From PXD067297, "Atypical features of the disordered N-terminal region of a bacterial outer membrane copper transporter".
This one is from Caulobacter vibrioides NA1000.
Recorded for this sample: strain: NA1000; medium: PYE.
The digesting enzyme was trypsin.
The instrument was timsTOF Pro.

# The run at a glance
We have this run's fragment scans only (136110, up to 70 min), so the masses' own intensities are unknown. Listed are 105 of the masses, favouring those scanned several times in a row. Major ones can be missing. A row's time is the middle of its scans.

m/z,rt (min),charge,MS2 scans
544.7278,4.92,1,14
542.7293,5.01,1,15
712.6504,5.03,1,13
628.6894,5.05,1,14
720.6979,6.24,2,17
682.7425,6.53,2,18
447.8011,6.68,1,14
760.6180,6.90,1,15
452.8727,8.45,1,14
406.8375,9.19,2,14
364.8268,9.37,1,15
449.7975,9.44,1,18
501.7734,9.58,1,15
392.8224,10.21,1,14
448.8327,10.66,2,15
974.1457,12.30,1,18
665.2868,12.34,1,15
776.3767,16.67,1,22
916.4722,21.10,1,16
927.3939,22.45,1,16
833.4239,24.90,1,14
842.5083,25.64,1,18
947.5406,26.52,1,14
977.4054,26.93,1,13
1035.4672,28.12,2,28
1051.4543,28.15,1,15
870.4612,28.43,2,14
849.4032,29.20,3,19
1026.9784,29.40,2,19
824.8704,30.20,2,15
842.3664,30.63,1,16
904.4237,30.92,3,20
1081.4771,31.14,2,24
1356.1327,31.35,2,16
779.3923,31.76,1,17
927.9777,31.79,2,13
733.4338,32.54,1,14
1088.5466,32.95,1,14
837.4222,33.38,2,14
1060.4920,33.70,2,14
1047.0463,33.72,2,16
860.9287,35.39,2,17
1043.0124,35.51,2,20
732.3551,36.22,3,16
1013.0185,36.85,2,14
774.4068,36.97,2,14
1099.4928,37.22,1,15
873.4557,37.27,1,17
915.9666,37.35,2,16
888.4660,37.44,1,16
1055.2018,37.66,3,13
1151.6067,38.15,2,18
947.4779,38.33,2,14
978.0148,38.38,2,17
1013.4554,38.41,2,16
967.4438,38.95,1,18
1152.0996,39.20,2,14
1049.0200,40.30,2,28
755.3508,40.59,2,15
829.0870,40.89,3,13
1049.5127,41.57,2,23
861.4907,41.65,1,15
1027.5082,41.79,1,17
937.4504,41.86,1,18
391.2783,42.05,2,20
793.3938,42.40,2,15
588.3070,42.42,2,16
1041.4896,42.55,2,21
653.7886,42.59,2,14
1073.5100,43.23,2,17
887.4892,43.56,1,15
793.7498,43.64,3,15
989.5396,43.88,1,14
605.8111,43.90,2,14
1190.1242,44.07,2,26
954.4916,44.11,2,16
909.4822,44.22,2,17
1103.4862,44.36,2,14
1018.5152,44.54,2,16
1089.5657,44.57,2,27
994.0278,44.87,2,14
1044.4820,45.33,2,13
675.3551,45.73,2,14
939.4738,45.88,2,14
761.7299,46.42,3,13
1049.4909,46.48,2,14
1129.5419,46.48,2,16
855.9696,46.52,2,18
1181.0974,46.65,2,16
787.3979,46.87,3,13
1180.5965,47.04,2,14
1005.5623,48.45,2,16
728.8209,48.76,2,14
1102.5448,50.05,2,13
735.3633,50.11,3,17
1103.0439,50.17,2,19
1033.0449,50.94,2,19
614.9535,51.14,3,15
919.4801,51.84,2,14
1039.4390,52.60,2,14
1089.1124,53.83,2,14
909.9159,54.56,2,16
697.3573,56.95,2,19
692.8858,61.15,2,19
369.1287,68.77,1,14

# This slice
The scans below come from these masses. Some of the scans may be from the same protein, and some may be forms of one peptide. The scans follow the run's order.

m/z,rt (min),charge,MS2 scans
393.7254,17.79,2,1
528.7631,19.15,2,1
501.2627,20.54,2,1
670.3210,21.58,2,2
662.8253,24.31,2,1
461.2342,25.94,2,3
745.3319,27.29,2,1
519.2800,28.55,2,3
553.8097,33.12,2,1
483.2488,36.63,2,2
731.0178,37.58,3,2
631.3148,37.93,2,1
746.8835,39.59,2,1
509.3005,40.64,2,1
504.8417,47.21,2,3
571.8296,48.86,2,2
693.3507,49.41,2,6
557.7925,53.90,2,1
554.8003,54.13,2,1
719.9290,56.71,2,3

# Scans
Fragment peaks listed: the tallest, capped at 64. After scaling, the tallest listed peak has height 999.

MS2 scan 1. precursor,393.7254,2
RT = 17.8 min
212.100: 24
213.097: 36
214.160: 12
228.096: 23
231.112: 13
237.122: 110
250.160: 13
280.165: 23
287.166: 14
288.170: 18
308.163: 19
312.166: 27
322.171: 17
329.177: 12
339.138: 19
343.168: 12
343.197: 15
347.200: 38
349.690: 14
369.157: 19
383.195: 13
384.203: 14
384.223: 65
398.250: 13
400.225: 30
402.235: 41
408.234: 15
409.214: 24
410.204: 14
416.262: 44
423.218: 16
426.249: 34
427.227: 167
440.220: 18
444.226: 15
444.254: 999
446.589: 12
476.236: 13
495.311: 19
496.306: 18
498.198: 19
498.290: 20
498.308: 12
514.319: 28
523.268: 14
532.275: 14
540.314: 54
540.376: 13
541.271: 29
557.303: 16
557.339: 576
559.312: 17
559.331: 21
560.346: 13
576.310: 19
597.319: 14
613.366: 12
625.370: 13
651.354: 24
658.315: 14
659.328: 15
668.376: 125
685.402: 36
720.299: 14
Ion assignments:
mz,ion
444.254,y4
557.339,y5
427.227,y4-NH3
668.376,y6-NH3
540.314,y5-NH3
347.200,y3
685.402,y6
426.249,y4-H2O
212.100,b2-H2O
423.218,b4-NH3
343.197,b3
ID: TQLPTAR
Confidence in the match: firm

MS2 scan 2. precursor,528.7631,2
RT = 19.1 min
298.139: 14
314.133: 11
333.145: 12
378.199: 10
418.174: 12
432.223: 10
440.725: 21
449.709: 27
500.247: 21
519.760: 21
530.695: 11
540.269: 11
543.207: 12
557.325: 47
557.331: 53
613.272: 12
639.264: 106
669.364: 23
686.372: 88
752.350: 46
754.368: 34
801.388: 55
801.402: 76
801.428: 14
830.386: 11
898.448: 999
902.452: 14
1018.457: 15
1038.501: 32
Ion assignments:
mz,ion
898.448,y8
639.264,int(PDEPEA)
686.372,y6
801.402,y7
557.331,y5
440.725,y8-H2O++
519.760,p-H2O++
500.247,y9++
298.139,int(PEA)
314.133,int(TPD)
ID: GTPDEPEAIK
Confidence in the match: firm

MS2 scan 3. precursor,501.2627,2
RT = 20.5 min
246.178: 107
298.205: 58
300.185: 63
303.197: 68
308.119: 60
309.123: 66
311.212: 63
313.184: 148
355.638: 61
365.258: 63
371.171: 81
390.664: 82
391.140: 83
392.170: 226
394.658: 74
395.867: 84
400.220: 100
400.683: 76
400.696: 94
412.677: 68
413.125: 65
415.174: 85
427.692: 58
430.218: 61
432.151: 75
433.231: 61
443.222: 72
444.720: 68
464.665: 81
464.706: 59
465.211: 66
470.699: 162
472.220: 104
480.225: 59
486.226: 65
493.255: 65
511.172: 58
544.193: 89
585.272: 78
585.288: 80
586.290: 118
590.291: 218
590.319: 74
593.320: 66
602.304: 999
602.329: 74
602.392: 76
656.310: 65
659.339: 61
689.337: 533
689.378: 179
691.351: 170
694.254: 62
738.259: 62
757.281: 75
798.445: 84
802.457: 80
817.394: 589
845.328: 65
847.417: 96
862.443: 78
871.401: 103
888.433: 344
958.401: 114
Ion assignments:
mz,ion
602.304,y5
817.394,y7
689.337,y6
888.433,y8
392.170,y3
313.184,b3
871.401,y8-NH3
400.220,b4
371.171,int(PLC(cam))
400.683,y7-NH3++
444.720,y8++
ID: IAQSPLC(cam)GR
Confidence in the match: firm

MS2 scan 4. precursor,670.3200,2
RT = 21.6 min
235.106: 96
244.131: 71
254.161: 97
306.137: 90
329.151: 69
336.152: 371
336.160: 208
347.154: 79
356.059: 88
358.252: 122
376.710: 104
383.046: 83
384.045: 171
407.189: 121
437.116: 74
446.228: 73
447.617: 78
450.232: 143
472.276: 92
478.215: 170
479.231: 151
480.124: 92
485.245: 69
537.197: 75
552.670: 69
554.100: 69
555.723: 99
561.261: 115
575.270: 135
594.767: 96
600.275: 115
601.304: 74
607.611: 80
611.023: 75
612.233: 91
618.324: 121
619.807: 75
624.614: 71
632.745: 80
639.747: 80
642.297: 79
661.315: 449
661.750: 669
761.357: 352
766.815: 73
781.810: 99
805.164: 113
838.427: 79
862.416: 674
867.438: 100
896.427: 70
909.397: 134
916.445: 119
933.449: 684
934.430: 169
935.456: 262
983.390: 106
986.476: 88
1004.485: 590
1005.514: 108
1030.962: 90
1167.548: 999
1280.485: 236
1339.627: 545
Ion assignments:
mz,ion
1167.548,y11
933.449,y9
862.416,y8
1004.485,y10
1339.627,p
661.315,p-H2O++
336.152,b3
761.357,y7
575.270,y11-H2O++
407.189,b4
561.261,b6-H2O
983.390,b10
235.106,int(AY)
472.276,y4
986.476,y10-H2O
619.807,y12++
ID: TAYAATSDSDPIK
Confidence in the match: firm

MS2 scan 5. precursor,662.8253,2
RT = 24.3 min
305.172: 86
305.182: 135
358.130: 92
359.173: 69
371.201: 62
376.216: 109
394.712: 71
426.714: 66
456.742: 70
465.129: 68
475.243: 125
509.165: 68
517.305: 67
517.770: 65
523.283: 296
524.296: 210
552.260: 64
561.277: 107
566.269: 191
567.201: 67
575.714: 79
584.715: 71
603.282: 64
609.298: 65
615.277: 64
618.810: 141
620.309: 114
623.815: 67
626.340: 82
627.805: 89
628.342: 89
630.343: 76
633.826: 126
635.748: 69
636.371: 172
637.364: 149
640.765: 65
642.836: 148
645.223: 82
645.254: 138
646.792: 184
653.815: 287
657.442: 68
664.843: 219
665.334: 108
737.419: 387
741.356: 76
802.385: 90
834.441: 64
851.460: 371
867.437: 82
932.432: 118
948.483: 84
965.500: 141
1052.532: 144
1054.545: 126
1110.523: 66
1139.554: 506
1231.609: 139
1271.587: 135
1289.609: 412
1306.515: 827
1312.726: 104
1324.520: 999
Ion assignments:
mz,ion
1139.554,y11
737.419,y7
851.460,y8
523.283,y5
653.815,p-H2O++
636.371,y6
1052.532,y10
965.500,y9
305.182,y3
376.216,y4
561.277,y11-H2O++
802.385,b8
948.483,y9-NH3
517.770,y10-H2O++
834.441,y8-NH3
ID: ANSSNNTLFASAK
Confidence in the match: firm

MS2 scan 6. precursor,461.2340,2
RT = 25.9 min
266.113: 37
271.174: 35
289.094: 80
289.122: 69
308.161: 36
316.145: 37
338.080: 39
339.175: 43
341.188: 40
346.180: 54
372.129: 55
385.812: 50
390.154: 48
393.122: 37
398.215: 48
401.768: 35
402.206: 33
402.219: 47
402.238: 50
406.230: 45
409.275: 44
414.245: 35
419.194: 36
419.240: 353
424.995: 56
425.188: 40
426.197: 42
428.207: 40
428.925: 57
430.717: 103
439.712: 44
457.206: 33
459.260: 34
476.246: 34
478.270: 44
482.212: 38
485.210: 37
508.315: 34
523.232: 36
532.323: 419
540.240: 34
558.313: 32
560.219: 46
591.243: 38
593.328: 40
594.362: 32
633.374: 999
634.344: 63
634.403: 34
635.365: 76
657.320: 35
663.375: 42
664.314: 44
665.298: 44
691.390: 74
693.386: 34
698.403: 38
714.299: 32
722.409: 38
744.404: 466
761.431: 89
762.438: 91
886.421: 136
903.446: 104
Ion assignments:
mz,ion
633.374,y5
744.404,y6-NH3
532.323,y4
419.240,y3
761.431,y6
289.094,b2
372.129,b3-H2O
402.219,y3-NH3
485.210,b4-H2O
271.174,y2-NH3
459.260,int(TLML)
ID: C(cam)QTLMLR
Confidence in the match: good

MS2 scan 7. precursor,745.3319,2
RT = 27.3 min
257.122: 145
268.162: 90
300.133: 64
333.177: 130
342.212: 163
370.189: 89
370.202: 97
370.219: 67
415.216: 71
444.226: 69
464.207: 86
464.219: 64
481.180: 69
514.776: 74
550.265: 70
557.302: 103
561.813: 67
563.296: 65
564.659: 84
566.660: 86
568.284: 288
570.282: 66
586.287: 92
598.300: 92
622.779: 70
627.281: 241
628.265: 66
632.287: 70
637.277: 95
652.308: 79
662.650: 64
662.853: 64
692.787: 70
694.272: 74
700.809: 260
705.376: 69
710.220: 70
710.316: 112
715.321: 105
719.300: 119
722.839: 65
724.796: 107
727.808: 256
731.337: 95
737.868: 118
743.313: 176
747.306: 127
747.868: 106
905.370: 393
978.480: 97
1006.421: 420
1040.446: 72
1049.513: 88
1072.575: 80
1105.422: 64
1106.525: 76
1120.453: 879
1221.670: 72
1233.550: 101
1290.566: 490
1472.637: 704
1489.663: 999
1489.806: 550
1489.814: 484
Ion assignments:
mz,ion
1489.663,p
1120.453,y9
1290.566,y11
1006.421,y8
905.370,y7
700.809,y12-H2O++
627.281,y5
342.212,a4
257.122,b3
333.177,y3
1233.550,y10
370.202,b4
637.277,y11-NH3++
731.337,b7-NH3
464.219,y4
ID: AQGLNTYDYMADK
Confidence in the match: firm

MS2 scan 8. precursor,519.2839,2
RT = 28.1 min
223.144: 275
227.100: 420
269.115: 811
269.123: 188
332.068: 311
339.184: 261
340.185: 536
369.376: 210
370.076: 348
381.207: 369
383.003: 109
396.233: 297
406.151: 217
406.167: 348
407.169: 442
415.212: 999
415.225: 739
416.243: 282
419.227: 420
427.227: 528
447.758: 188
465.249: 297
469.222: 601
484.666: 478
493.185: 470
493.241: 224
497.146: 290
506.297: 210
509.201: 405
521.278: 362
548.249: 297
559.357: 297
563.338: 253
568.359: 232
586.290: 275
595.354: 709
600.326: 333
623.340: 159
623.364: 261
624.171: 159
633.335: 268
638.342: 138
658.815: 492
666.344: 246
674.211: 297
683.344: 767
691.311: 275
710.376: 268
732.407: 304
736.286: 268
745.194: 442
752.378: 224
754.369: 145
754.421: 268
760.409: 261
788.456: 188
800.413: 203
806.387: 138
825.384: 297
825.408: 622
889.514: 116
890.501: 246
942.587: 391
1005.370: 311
Ion assignments:
mz,ion
683.344,y7
415.225,y4
595.354,a7
825.408,y9
586.290,y6
760.409,b9-NH3
890.501,b10
623.340,b7
754.369,y8
ID: LVAAPGNPGIE
Confidence in the match: good

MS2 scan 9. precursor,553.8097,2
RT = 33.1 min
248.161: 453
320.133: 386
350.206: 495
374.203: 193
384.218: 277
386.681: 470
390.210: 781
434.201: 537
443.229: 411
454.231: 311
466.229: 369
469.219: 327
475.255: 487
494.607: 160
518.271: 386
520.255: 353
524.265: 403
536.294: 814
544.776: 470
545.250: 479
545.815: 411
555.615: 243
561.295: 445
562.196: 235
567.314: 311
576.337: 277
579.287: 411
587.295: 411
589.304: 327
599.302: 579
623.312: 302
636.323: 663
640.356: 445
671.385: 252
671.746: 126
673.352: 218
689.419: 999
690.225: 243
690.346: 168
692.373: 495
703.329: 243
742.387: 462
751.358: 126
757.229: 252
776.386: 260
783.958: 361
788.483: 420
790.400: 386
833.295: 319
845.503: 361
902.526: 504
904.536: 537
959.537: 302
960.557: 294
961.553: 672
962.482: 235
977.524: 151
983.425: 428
Ion assignments:
mz,ion
689.419,y6
902.526,y9
248.161,y2
788.483,y7
845.503,y8
959.537,y10
576.337,y5
ID: FGGGVINLTTK
Confidence in the match: good

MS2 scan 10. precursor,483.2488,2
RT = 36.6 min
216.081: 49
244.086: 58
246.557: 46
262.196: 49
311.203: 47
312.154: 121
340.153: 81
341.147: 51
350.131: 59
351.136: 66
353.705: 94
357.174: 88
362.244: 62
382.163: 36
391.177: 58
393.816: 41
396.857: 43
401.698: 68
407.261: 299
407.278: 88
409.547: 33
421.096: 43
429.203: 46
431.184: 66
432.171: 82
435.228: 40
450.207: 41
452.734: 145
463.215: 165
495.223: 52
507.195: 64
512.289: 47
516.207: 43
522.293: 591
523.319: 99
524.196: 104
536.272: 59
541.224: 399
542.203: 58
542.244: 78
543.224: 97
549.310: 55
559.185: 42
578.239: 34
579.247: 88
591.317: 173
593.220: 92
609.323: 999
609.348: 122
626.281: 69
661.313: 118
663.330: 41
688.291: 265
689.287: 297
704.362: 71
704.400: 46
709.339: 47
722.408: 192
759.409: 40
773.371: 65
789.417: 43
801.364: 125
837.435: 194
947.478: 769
Ion assignments:
mz,ion
609.323,y5
522.293,y4
541.224,b5-H2O
407.261,y3
688.291,b6-H2O
837.435,y7
722.408,y6
591.317,y5-H2O
463.215,int(LSDF)
357.174,b3
340.153,b3-NH3
350.131,int(SDF)
542.203,b5-NH3
704.400,y6-H2O
ID: QDLSDFLK
Confidence in the match: firm

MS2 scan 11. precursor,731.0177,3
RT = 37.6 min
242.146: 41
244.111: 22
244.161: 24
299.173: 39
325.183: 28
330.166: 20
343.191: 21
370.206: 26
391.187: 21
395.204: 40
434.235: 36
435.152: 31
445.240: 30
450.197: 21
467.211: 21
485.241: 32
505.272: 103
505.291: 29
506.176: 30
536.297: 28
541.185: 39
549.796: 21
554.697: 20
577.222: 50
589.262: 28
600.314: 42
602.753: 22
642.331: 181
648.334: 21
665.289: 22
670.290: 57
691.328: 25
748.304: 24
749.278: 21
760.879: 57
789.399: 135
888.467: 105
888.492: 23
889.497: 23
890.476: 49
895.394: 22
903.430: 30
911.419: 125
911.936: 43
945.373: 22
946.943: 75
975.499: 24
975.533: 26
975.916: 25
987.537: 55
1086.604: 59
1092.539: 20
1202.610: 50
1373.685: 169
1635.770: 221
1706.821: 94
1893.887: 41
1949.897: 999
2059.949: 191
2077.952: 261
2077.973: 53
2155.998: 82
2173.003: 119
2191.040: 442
Ion assignments:
mz,ion
1949.897,y19
2191.040,p
2077.952,y20
1635.770,y15
2059.949,y20-H2O
642.331,y6
1373.685,y13
789.399,y7
911.419,y17++
888.467,y8
505.272,y5
1706.821,y16
946.943,y18++
1086.604,y10
760.879,y14++
987.537,y9
242.146,b2
395.204,y7++
299.173,b3
434.235,y4
485.241,b5
435.152,int(DFGD)
370.206,b4
ID: IQGADADFGDDVVVFHAGTTR
Confidence in the match: firm

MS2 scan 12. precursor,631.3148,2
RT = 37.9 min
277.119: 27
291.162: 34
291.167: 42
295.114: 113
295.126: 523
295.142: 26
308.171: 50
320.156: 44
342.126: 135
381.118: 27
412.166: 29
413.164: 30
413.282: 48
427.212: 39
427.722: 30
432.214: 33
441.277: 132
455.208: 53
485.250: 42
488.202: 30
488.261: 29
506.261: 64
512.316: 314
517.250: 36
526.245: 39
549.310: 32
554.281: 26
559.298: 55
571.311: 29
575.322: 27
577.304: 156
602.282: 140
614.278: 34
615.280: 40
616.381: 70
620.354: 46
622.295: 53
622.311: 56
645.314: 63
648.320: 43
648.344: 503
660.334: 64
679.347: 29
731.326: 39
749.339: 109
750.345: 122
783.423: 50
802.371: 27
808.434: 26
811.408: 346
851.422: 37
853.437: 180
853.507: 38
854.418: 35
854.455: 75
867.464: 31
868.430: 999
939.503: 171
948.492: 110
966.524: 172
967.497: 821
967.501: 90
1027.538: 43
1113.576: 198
Ion assignments:
mz,ion
868.430,b9
295.126,y2
648.344,b7
811.408,b8
939.503,a10
577.304,b6
967.501,b10
622.311,p-H2O++
559.298,b6-H2O
308.171,b3
614.278,y5
549.310,a6
488.261,b5-H2O
277.119,y2-H2O
ID: HGLPTAAYGVFE
Confidence in the match: firm

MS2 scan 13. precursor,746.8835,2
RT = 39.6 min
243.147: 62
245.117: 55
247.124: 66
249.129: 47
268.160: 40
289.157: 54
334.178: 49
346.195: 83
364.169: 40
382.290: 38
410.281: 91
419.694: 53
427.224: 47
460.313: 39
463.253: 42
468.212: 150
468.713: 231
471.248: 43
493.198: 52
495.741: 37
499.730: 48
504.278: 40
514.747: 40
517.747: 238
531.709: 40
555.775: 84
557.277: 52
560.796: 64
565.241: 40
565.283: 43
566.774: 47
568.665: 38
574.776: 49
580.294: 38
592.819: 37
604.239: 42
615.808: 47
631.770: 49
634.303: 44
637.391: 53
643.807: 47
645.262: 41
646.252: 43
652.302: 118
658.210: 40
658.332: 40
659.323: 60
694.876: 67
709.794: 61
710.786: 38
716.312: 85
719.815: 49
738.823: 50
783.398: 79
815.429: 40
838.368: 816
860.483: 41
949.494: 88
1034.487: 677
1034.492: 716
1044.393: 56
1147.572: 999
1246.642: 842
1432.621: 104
Ion assignments:
mz,ion
1147.572,b11
1246.642,b12
838.368,b8
1034.492,b10
517.747,b10++
468.212,b9++
652.302,b6
346.195,y3
247.124,y2
419.694,b8++
637.391,y6-H2O
565.283,b11-H2O++
ID: HSALQDGEPVIVLD
Confidence in the match: good

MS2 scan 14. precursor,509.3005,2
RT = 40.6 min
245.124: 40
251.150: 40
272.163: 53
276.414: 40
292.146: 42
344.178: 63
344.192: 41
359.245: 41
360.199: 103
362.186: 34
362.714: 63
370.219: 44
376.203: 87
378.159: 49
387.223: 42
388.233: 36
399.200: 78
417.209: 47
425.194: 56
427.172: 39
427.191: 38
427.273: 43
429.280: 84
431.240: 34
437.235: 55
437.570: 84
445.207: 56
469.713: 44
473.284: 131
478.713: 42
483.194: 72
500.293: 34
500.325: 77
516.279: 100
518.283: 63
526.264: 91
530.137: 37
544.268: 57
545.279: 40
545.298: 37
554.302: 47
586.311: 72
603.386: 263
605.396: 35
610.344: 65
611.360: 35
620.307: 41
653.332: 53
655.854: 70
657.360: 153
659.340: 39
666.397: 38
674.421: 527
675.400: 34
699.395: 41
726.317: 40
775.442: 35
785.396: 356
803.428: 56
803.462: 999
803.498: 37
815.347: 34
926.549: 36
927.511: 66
Ion assignments:
mz,ion
803.462,y7
674.421,y6
603.386,y5
344.178,b3
445.207,int(EAPF)
344.192,int(PFV)
659.340,b6
500.293,p-H2O++
ID: TLEAPFVIK
Confidence in the match: good

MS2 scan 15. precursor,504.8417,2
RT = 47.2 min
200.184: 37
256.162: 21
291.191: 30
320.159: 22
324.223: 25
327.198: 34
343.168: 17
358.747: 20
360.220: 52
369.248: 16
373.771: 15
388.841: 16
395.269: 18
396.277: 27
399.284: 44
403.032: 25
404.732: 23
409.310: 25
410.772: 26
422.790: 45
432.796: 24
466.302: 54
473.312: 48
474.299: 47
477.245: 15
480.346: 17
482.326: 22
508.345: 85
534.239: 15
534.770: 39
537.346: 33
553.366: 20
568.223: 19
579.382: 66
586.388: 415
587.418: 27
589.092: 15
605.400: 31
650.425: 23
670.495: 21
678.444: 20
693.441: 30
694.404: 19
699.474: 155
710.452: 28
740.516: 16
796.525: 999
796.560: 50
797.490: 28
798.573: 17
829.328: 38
Ion assignments:
mz,ion
796.525,y8
586.388,y6
699.474,y7
508.345,int(PILLA)
579.382,int(PILLAA)
360.220,y4
473.312,y5
327.198,int(LAAA)
369.248,int(LLAA)
ID: IVPILLAAAK
Confidence in the match: firm

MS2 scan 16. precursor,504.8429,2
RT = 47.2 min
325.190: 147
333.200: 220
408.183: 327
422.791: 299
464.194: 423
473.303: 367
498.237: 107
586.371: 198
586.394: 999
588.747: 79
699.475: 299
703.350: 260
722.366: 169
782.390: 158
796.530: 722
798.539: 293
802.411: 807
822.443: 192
The same precursor as scan 15 and at about the same time. Recurring here: scan 15's y5, y6, y7 and y8.
Ion assignments:
mz,ion
586.394,y6
796.530,y8
473.303,y5
699.475,y7
ID: IVPILLAAAK
Confidence in the match: good

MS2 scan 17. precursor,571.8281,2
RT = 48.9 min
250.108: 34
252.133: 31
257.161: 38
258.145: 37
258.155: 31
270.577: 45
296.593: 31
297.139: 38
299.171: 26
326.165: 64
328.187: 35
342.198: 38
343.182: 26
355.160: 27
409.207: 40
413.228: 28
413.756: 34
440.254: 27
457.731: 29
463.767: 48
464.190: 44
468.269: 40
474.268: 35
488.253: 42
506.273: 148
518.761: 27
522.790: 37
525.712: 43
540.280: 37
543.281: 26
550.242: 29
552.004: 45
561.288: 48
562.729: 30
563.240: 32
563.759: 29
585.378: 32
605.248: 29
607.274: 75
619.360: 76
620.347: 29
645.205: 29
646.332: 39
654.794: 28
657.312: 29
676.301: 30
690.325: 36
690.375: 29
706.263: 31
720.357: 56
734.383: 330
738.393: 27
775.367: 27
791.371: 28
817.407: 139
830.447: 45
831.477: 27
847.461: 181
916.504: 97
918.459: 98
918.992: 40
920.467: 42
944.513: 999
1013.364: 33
Ion assignments:
mz,ion
944.513,y8
734.383,y6
847.461,y7
506.273,y4
619.360,y5
463.767,y8-H2O++
830.447,y7-NH3
488.253,y4-H2O
ID: VVPLDLFPSR
Confidence in the match: firm

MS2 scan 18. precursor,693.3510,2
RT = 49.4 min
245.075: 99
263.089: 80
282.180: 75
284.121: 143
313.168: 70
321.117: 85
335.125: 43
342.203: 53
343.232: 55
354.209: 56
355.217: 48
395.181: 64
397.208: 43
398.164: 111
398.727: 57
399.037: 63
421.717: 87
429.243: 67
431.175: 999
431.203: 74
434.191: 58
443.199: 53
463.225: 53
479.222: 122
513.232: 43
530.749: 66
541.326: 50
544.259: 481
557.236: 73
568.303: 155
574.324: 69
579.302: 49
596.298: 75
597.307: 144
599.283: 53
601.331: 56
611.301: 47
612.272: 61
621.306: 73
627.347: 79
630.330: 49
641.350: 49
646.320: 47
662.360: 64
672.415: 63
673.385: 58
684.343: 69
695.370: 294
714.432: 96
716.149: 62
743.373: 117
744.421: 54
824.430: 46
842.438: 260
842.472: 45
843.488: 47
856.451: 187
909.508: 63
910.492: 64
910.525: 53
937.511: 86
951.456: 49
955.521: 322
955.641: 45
Ion assignments:
mz,ion
431.175,y4
544.259,y5
955.521,b10
695.370,b8
842.438,b9
568.303,a7
284.121,int(PAD)
479.222,b6-H2O
245.075,y2-H2O
937.511,b10-H2O
263.089,y2
282.180,int(LPA)
596.298,b7
684.343,p-H2O++
824.430,b9-H2O
397.208,int(LPAD)
ID: VGGPADVVFLPADE
Confidence in the match: good

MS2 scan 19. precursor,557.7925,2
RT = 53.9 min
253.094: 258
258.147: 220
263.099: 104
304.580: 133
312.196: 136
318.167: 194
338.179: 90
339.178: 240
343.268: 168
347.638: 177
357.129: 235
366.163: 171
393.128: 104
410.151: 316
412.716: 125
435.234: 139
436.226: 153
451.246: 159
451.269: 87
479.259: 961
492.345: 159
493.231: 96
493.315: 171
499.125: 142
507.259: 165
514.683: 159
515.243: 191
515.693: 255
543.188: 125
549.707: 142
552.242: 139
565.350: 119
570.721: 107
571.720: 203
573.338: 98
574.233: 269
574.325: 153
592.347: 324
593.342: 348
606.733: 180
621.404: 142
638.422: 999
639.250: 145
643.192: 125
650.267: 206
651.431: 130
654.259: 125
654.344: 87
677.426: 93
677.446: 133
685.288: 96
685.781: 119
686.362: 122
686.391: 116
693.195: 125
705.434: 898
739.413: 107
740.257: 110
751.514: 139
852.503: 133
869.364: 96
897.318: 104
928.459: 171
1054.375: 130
Ion assignments:
mz,ion
479.259,b4
705.434,b6
592.347,b5
410.151,y3
253.094,b2
574.325,b5-H2O
852.503,b7
338.179,a3
451.269,a4
ID: HDILLIFDE
Confidence in the match: good

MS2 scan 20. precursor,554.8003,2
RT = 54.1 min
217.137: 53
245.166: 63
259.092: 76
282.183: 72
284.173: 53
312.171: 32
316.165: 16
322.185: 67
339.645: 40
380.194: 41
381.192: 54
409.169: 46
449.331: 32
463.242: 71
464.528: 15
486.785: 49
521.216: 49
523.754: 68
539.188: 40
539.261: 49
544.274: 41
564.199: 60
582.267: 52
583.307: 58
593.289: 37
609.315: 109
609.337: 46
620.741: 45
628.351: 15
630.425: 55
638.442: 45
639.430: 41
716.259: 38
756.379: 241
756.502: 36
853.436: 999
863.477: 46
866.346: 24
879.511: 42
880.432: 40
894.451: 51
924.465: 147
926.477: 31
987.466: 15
Ion assignments:
mz,ion
853.436,y6
756.379,y5
924.465,y7
609.315,y4
322.185,y2
582.267,int(FTWF)
316.165,int(APF)
ID: ALAPFTWFR
Confidence in the match: firm

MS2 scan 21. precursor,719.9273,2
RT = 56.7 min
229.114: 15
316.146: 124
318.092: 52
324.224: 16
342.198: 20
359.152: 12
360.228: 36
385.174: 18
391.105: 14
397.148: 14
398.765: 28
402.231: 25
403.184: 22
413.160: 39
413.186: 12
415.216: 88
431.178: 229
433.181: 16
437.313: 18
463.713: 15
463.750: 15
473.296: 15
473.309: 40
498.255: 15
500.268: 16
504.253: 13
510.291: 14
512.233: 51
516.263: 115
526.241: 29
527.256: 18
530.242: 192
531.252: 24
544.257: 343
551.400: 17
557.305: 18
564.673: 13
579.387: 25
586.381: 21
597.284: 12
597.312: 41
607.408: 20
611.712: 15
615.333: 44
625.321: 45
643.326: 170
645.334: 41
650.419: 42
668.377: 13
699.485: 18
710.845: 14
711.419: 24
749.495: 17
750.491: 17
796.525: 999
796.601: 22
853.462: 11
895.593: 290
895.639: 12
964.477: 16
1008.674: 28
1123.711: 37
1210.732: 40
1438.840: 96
Compared with scan 16, this peptide measures about 430.17 Da heavier. Shared peaks include that scan's y5, y6, y7 and y8.
Ion assignments:
mz,ion
796.525,y8
544.257,b5
895.593,y9
431.178,b4
643.326,b6
316.146,b3
516.263,a5
1438.840,p
415.216,int(SDIV)
318.092,int(DSD)
625.321,b6-H2O
615.333,a6
473.309,y5
1210.732,y12
413.160,b4-H2O
1123.711,y11
360.228,y4
526.241,b5-H2O
1008.674,y10
398.765,y8++
579.387,int(PILLAA)
711.419,p-NH3++
586.381,y6
699.485,y7
437.313,int(PILL)
229.114,b2
853.462,b8
ID: LDSDIVPILLAAAK
Confidence in the match: firm

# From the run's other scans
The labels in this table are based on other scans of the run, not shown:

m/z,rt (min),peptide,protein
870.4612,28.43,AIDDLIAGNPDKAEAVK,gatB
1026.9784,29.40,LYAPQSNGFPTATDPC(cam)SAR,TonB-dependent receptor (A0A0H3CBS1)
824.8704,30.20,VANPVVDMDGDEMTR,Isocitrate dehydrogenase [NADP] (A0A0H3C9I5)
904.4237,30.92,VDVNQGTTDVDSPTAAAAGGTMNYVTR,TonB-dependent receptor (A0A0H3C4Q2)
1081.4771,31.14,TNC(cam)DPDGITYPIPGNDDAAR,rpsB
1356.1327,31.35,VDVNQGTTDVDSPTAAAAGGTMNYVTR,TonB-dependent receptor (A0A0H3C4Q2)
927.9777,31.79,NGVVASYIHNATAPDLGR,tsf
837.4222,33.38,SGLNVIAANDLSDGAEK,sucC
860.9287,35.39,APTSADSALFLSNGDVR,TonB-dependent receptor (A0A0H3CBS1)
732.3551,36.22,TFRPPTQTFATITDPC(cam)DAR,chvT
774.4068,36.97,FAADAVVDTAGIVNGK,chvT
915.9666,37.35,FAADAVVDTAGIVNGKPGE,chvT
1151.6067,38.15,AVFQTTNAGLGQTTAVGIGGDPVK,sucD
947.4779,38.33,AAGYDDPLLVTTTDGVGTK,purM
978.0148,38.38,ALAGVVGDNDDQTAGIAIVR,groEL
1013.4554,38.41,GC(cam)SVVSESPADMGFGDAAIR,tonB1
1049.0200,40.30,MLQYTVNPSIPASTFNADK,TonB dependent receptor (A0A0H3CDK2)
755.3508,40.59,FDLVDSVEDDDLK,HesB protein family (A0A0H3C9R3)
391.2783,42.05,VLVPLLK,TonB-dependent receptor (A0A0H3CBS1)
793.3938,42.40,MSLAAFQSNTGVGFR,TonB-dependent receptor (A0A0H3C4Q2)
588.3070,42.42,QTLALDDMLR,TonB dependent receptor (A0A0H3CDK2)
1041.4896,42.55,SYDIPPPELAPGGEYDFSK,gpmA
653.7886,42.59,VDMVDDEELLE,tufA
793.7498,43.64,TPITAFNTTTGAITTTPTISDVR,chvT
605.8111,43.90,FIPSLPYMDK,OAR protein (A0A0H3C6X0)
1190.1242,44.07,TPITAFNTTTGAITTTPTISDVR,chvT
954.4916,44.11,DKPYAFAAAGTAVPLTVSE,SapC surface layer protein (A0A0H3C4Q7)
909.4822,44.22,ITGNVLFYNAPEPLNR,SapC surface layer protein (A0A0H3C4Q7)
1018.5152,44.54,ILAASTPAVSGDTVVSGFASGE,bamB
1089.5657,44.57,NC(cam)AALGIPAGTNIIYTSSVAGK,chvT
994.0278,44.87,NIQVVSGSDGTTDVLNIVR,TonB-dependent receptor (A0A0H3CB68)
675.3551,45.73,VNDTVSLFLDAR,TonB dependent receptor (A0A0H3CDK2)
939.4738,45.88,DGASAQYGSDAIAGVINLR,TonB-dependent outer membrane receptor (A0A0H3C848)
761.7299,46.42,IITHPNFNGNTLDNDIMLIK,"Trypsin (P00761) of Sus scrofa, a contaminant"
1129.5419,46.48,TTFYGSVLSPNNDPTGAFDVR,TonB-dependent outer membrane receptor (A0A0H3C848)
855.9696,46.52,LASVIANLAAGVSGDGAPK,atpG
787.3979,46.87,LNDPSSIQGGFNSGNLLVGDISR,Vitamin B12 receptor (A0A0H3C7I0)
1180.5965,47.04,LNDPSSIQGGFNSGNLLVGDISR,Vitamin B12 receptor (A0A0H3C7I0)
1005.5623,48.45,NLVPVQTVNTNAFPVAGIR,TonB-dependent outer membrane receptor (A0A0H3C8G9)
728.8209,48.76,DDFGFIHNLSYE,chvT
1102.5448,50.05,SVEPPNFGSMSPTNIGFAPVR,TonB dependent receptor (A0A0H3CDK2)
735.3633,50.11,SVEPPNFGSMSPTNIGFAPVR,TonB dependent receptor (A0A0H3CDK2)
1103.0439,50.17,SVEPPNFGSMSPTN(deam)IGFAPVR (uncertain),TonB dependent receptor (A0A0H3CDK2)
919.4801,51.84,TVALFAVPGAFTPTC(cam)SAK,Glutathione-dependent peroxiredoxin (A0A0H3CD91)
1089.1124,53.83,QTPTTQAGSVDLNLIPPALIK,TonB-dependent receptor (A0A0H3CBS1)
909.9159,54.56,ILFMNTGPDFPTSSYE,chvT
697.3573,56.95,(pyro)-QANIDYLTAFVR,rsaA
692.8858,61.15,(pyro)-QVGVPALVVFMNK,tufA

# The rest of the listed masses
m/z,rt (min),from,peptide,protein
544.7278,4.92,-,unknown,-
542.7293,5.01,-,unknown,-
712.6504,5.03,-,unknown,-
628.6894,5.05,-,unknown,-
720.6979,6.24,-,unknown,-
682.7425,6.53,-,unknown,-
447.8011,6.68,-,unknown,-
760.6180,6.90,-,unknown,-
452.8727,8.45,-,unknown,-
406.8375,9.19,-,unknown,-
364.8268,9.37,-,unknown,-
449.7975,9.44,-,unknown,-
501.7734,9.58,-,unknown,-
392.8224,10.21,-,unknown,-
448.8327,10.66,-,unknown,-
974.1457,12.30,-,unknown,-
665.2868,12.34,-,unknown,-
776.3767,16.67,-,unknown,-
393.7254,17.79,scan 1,TQLPTAR,murB
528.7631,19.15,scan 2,GTPDEPEAIK,murB
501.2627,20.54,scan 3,IAQSPLC(cam)GR,purD
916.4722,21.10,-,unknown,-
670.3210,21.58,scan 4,TAYAATSDSDPIK,Chitooligosaccharide deacetylase (A0A0H3C7H9)
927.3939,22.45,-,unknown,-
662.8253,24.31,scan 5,ANSSNNTLFASAK,Chitooligosaccharide deacetylase (A0A0H3C7H9)
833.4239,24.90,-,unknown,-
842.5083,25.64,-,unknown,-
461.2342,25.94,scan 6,C(cam)QTLMLR,purD
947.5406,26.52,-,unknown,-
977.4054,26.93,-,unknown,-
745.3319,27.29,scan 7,AQGLNTYDYMADK,Chitooligosaccharide deacetylase (A0A0H3C7H9)
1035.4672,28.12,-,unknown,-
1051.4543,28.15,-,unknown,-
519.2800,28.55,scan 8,LVAAPGNPGIE,purD
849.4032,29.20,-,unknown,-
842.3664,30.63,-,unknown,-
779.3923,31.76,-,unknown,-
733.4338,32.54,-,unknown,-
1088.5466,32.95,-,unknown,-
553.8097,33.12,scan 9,FGGGVINLTTK,TonB-dependent receptor (A0A0H3C649)
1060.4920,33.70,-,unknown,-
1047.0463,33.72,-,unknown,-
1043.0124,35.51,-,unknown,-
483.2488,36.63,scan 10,QDLSDFLK,murB
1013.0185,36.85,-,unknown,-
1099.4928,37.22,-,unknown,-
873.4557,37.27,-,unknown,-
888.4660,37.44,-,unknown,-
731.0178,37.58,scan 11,IQGADADFGDDVVVFHAGTTR,purD
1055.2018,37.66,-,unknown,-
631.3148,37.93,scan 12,HGLPTAAYGVFE,purD
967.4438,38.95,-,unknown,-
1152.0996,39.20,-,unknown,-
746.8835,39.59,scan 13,HSALQDGEPVIVLD,murB
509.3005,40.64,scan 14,TLEAPFVIK,purD
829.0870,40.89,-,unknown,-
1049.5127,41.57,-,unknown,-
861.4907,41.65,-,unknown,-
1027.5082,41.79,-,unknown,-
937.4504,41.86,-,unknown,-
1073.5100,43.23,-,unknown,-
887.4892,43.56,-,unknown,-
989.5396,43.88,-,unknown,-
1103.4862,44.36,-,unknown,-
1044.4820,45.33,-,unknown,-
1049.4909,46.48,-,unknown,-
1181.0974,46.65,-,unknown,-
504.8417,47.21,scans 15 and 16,IVPILLAAAK,purD
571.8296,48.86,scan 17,VVPLDLFPSR,TonB-dependent receptor (A0A0H3C649)
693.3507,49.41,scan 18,VGGPADVVFLPADE,murB
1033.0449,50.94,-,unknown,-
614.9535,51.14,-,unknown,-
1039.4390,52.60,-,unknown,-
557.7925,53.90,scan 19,HDILLIFDE,aptA
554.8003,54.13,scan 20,ALAPFTWFR,murB
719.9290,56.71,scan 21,LDSDIVPILLAAAK,purD
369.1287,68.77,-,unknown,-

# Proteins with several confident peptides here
- Scans 1, 2, 10, 13, 18 and 20: 6 peptides of UDP-N-acetylenolpyruvoylglucosamine reductase (murB, B8H085). These scans cover residues 5-11, 19-49, 173-186 and 191-200 of its 301 residues.
- Scans 3, 6, 8, 11, 12, 14, 15, 16 and 21: 8 peptides of Phosphoribosylamine--glycine ligase (purD, Q9ABD2). These scans cover residues 22-41, 116-127, 138-146, 295-315 and 351-371 of its 427 residues.
- Scans 4, 5 and 7: 3 peptides of Chitooligosaccharide deacetylase (CCNA_01180, A0A0H3C7H9). These scans cover residues 370-382, 508-520 and 564-576 of its 725 residues.
- Scans 9 and 17: 2 peptides of TonB-dependent receptor (CCNA_00170, A0A0H3C649). These scans cover residues 141-150 and 169-179 of its 888 residues.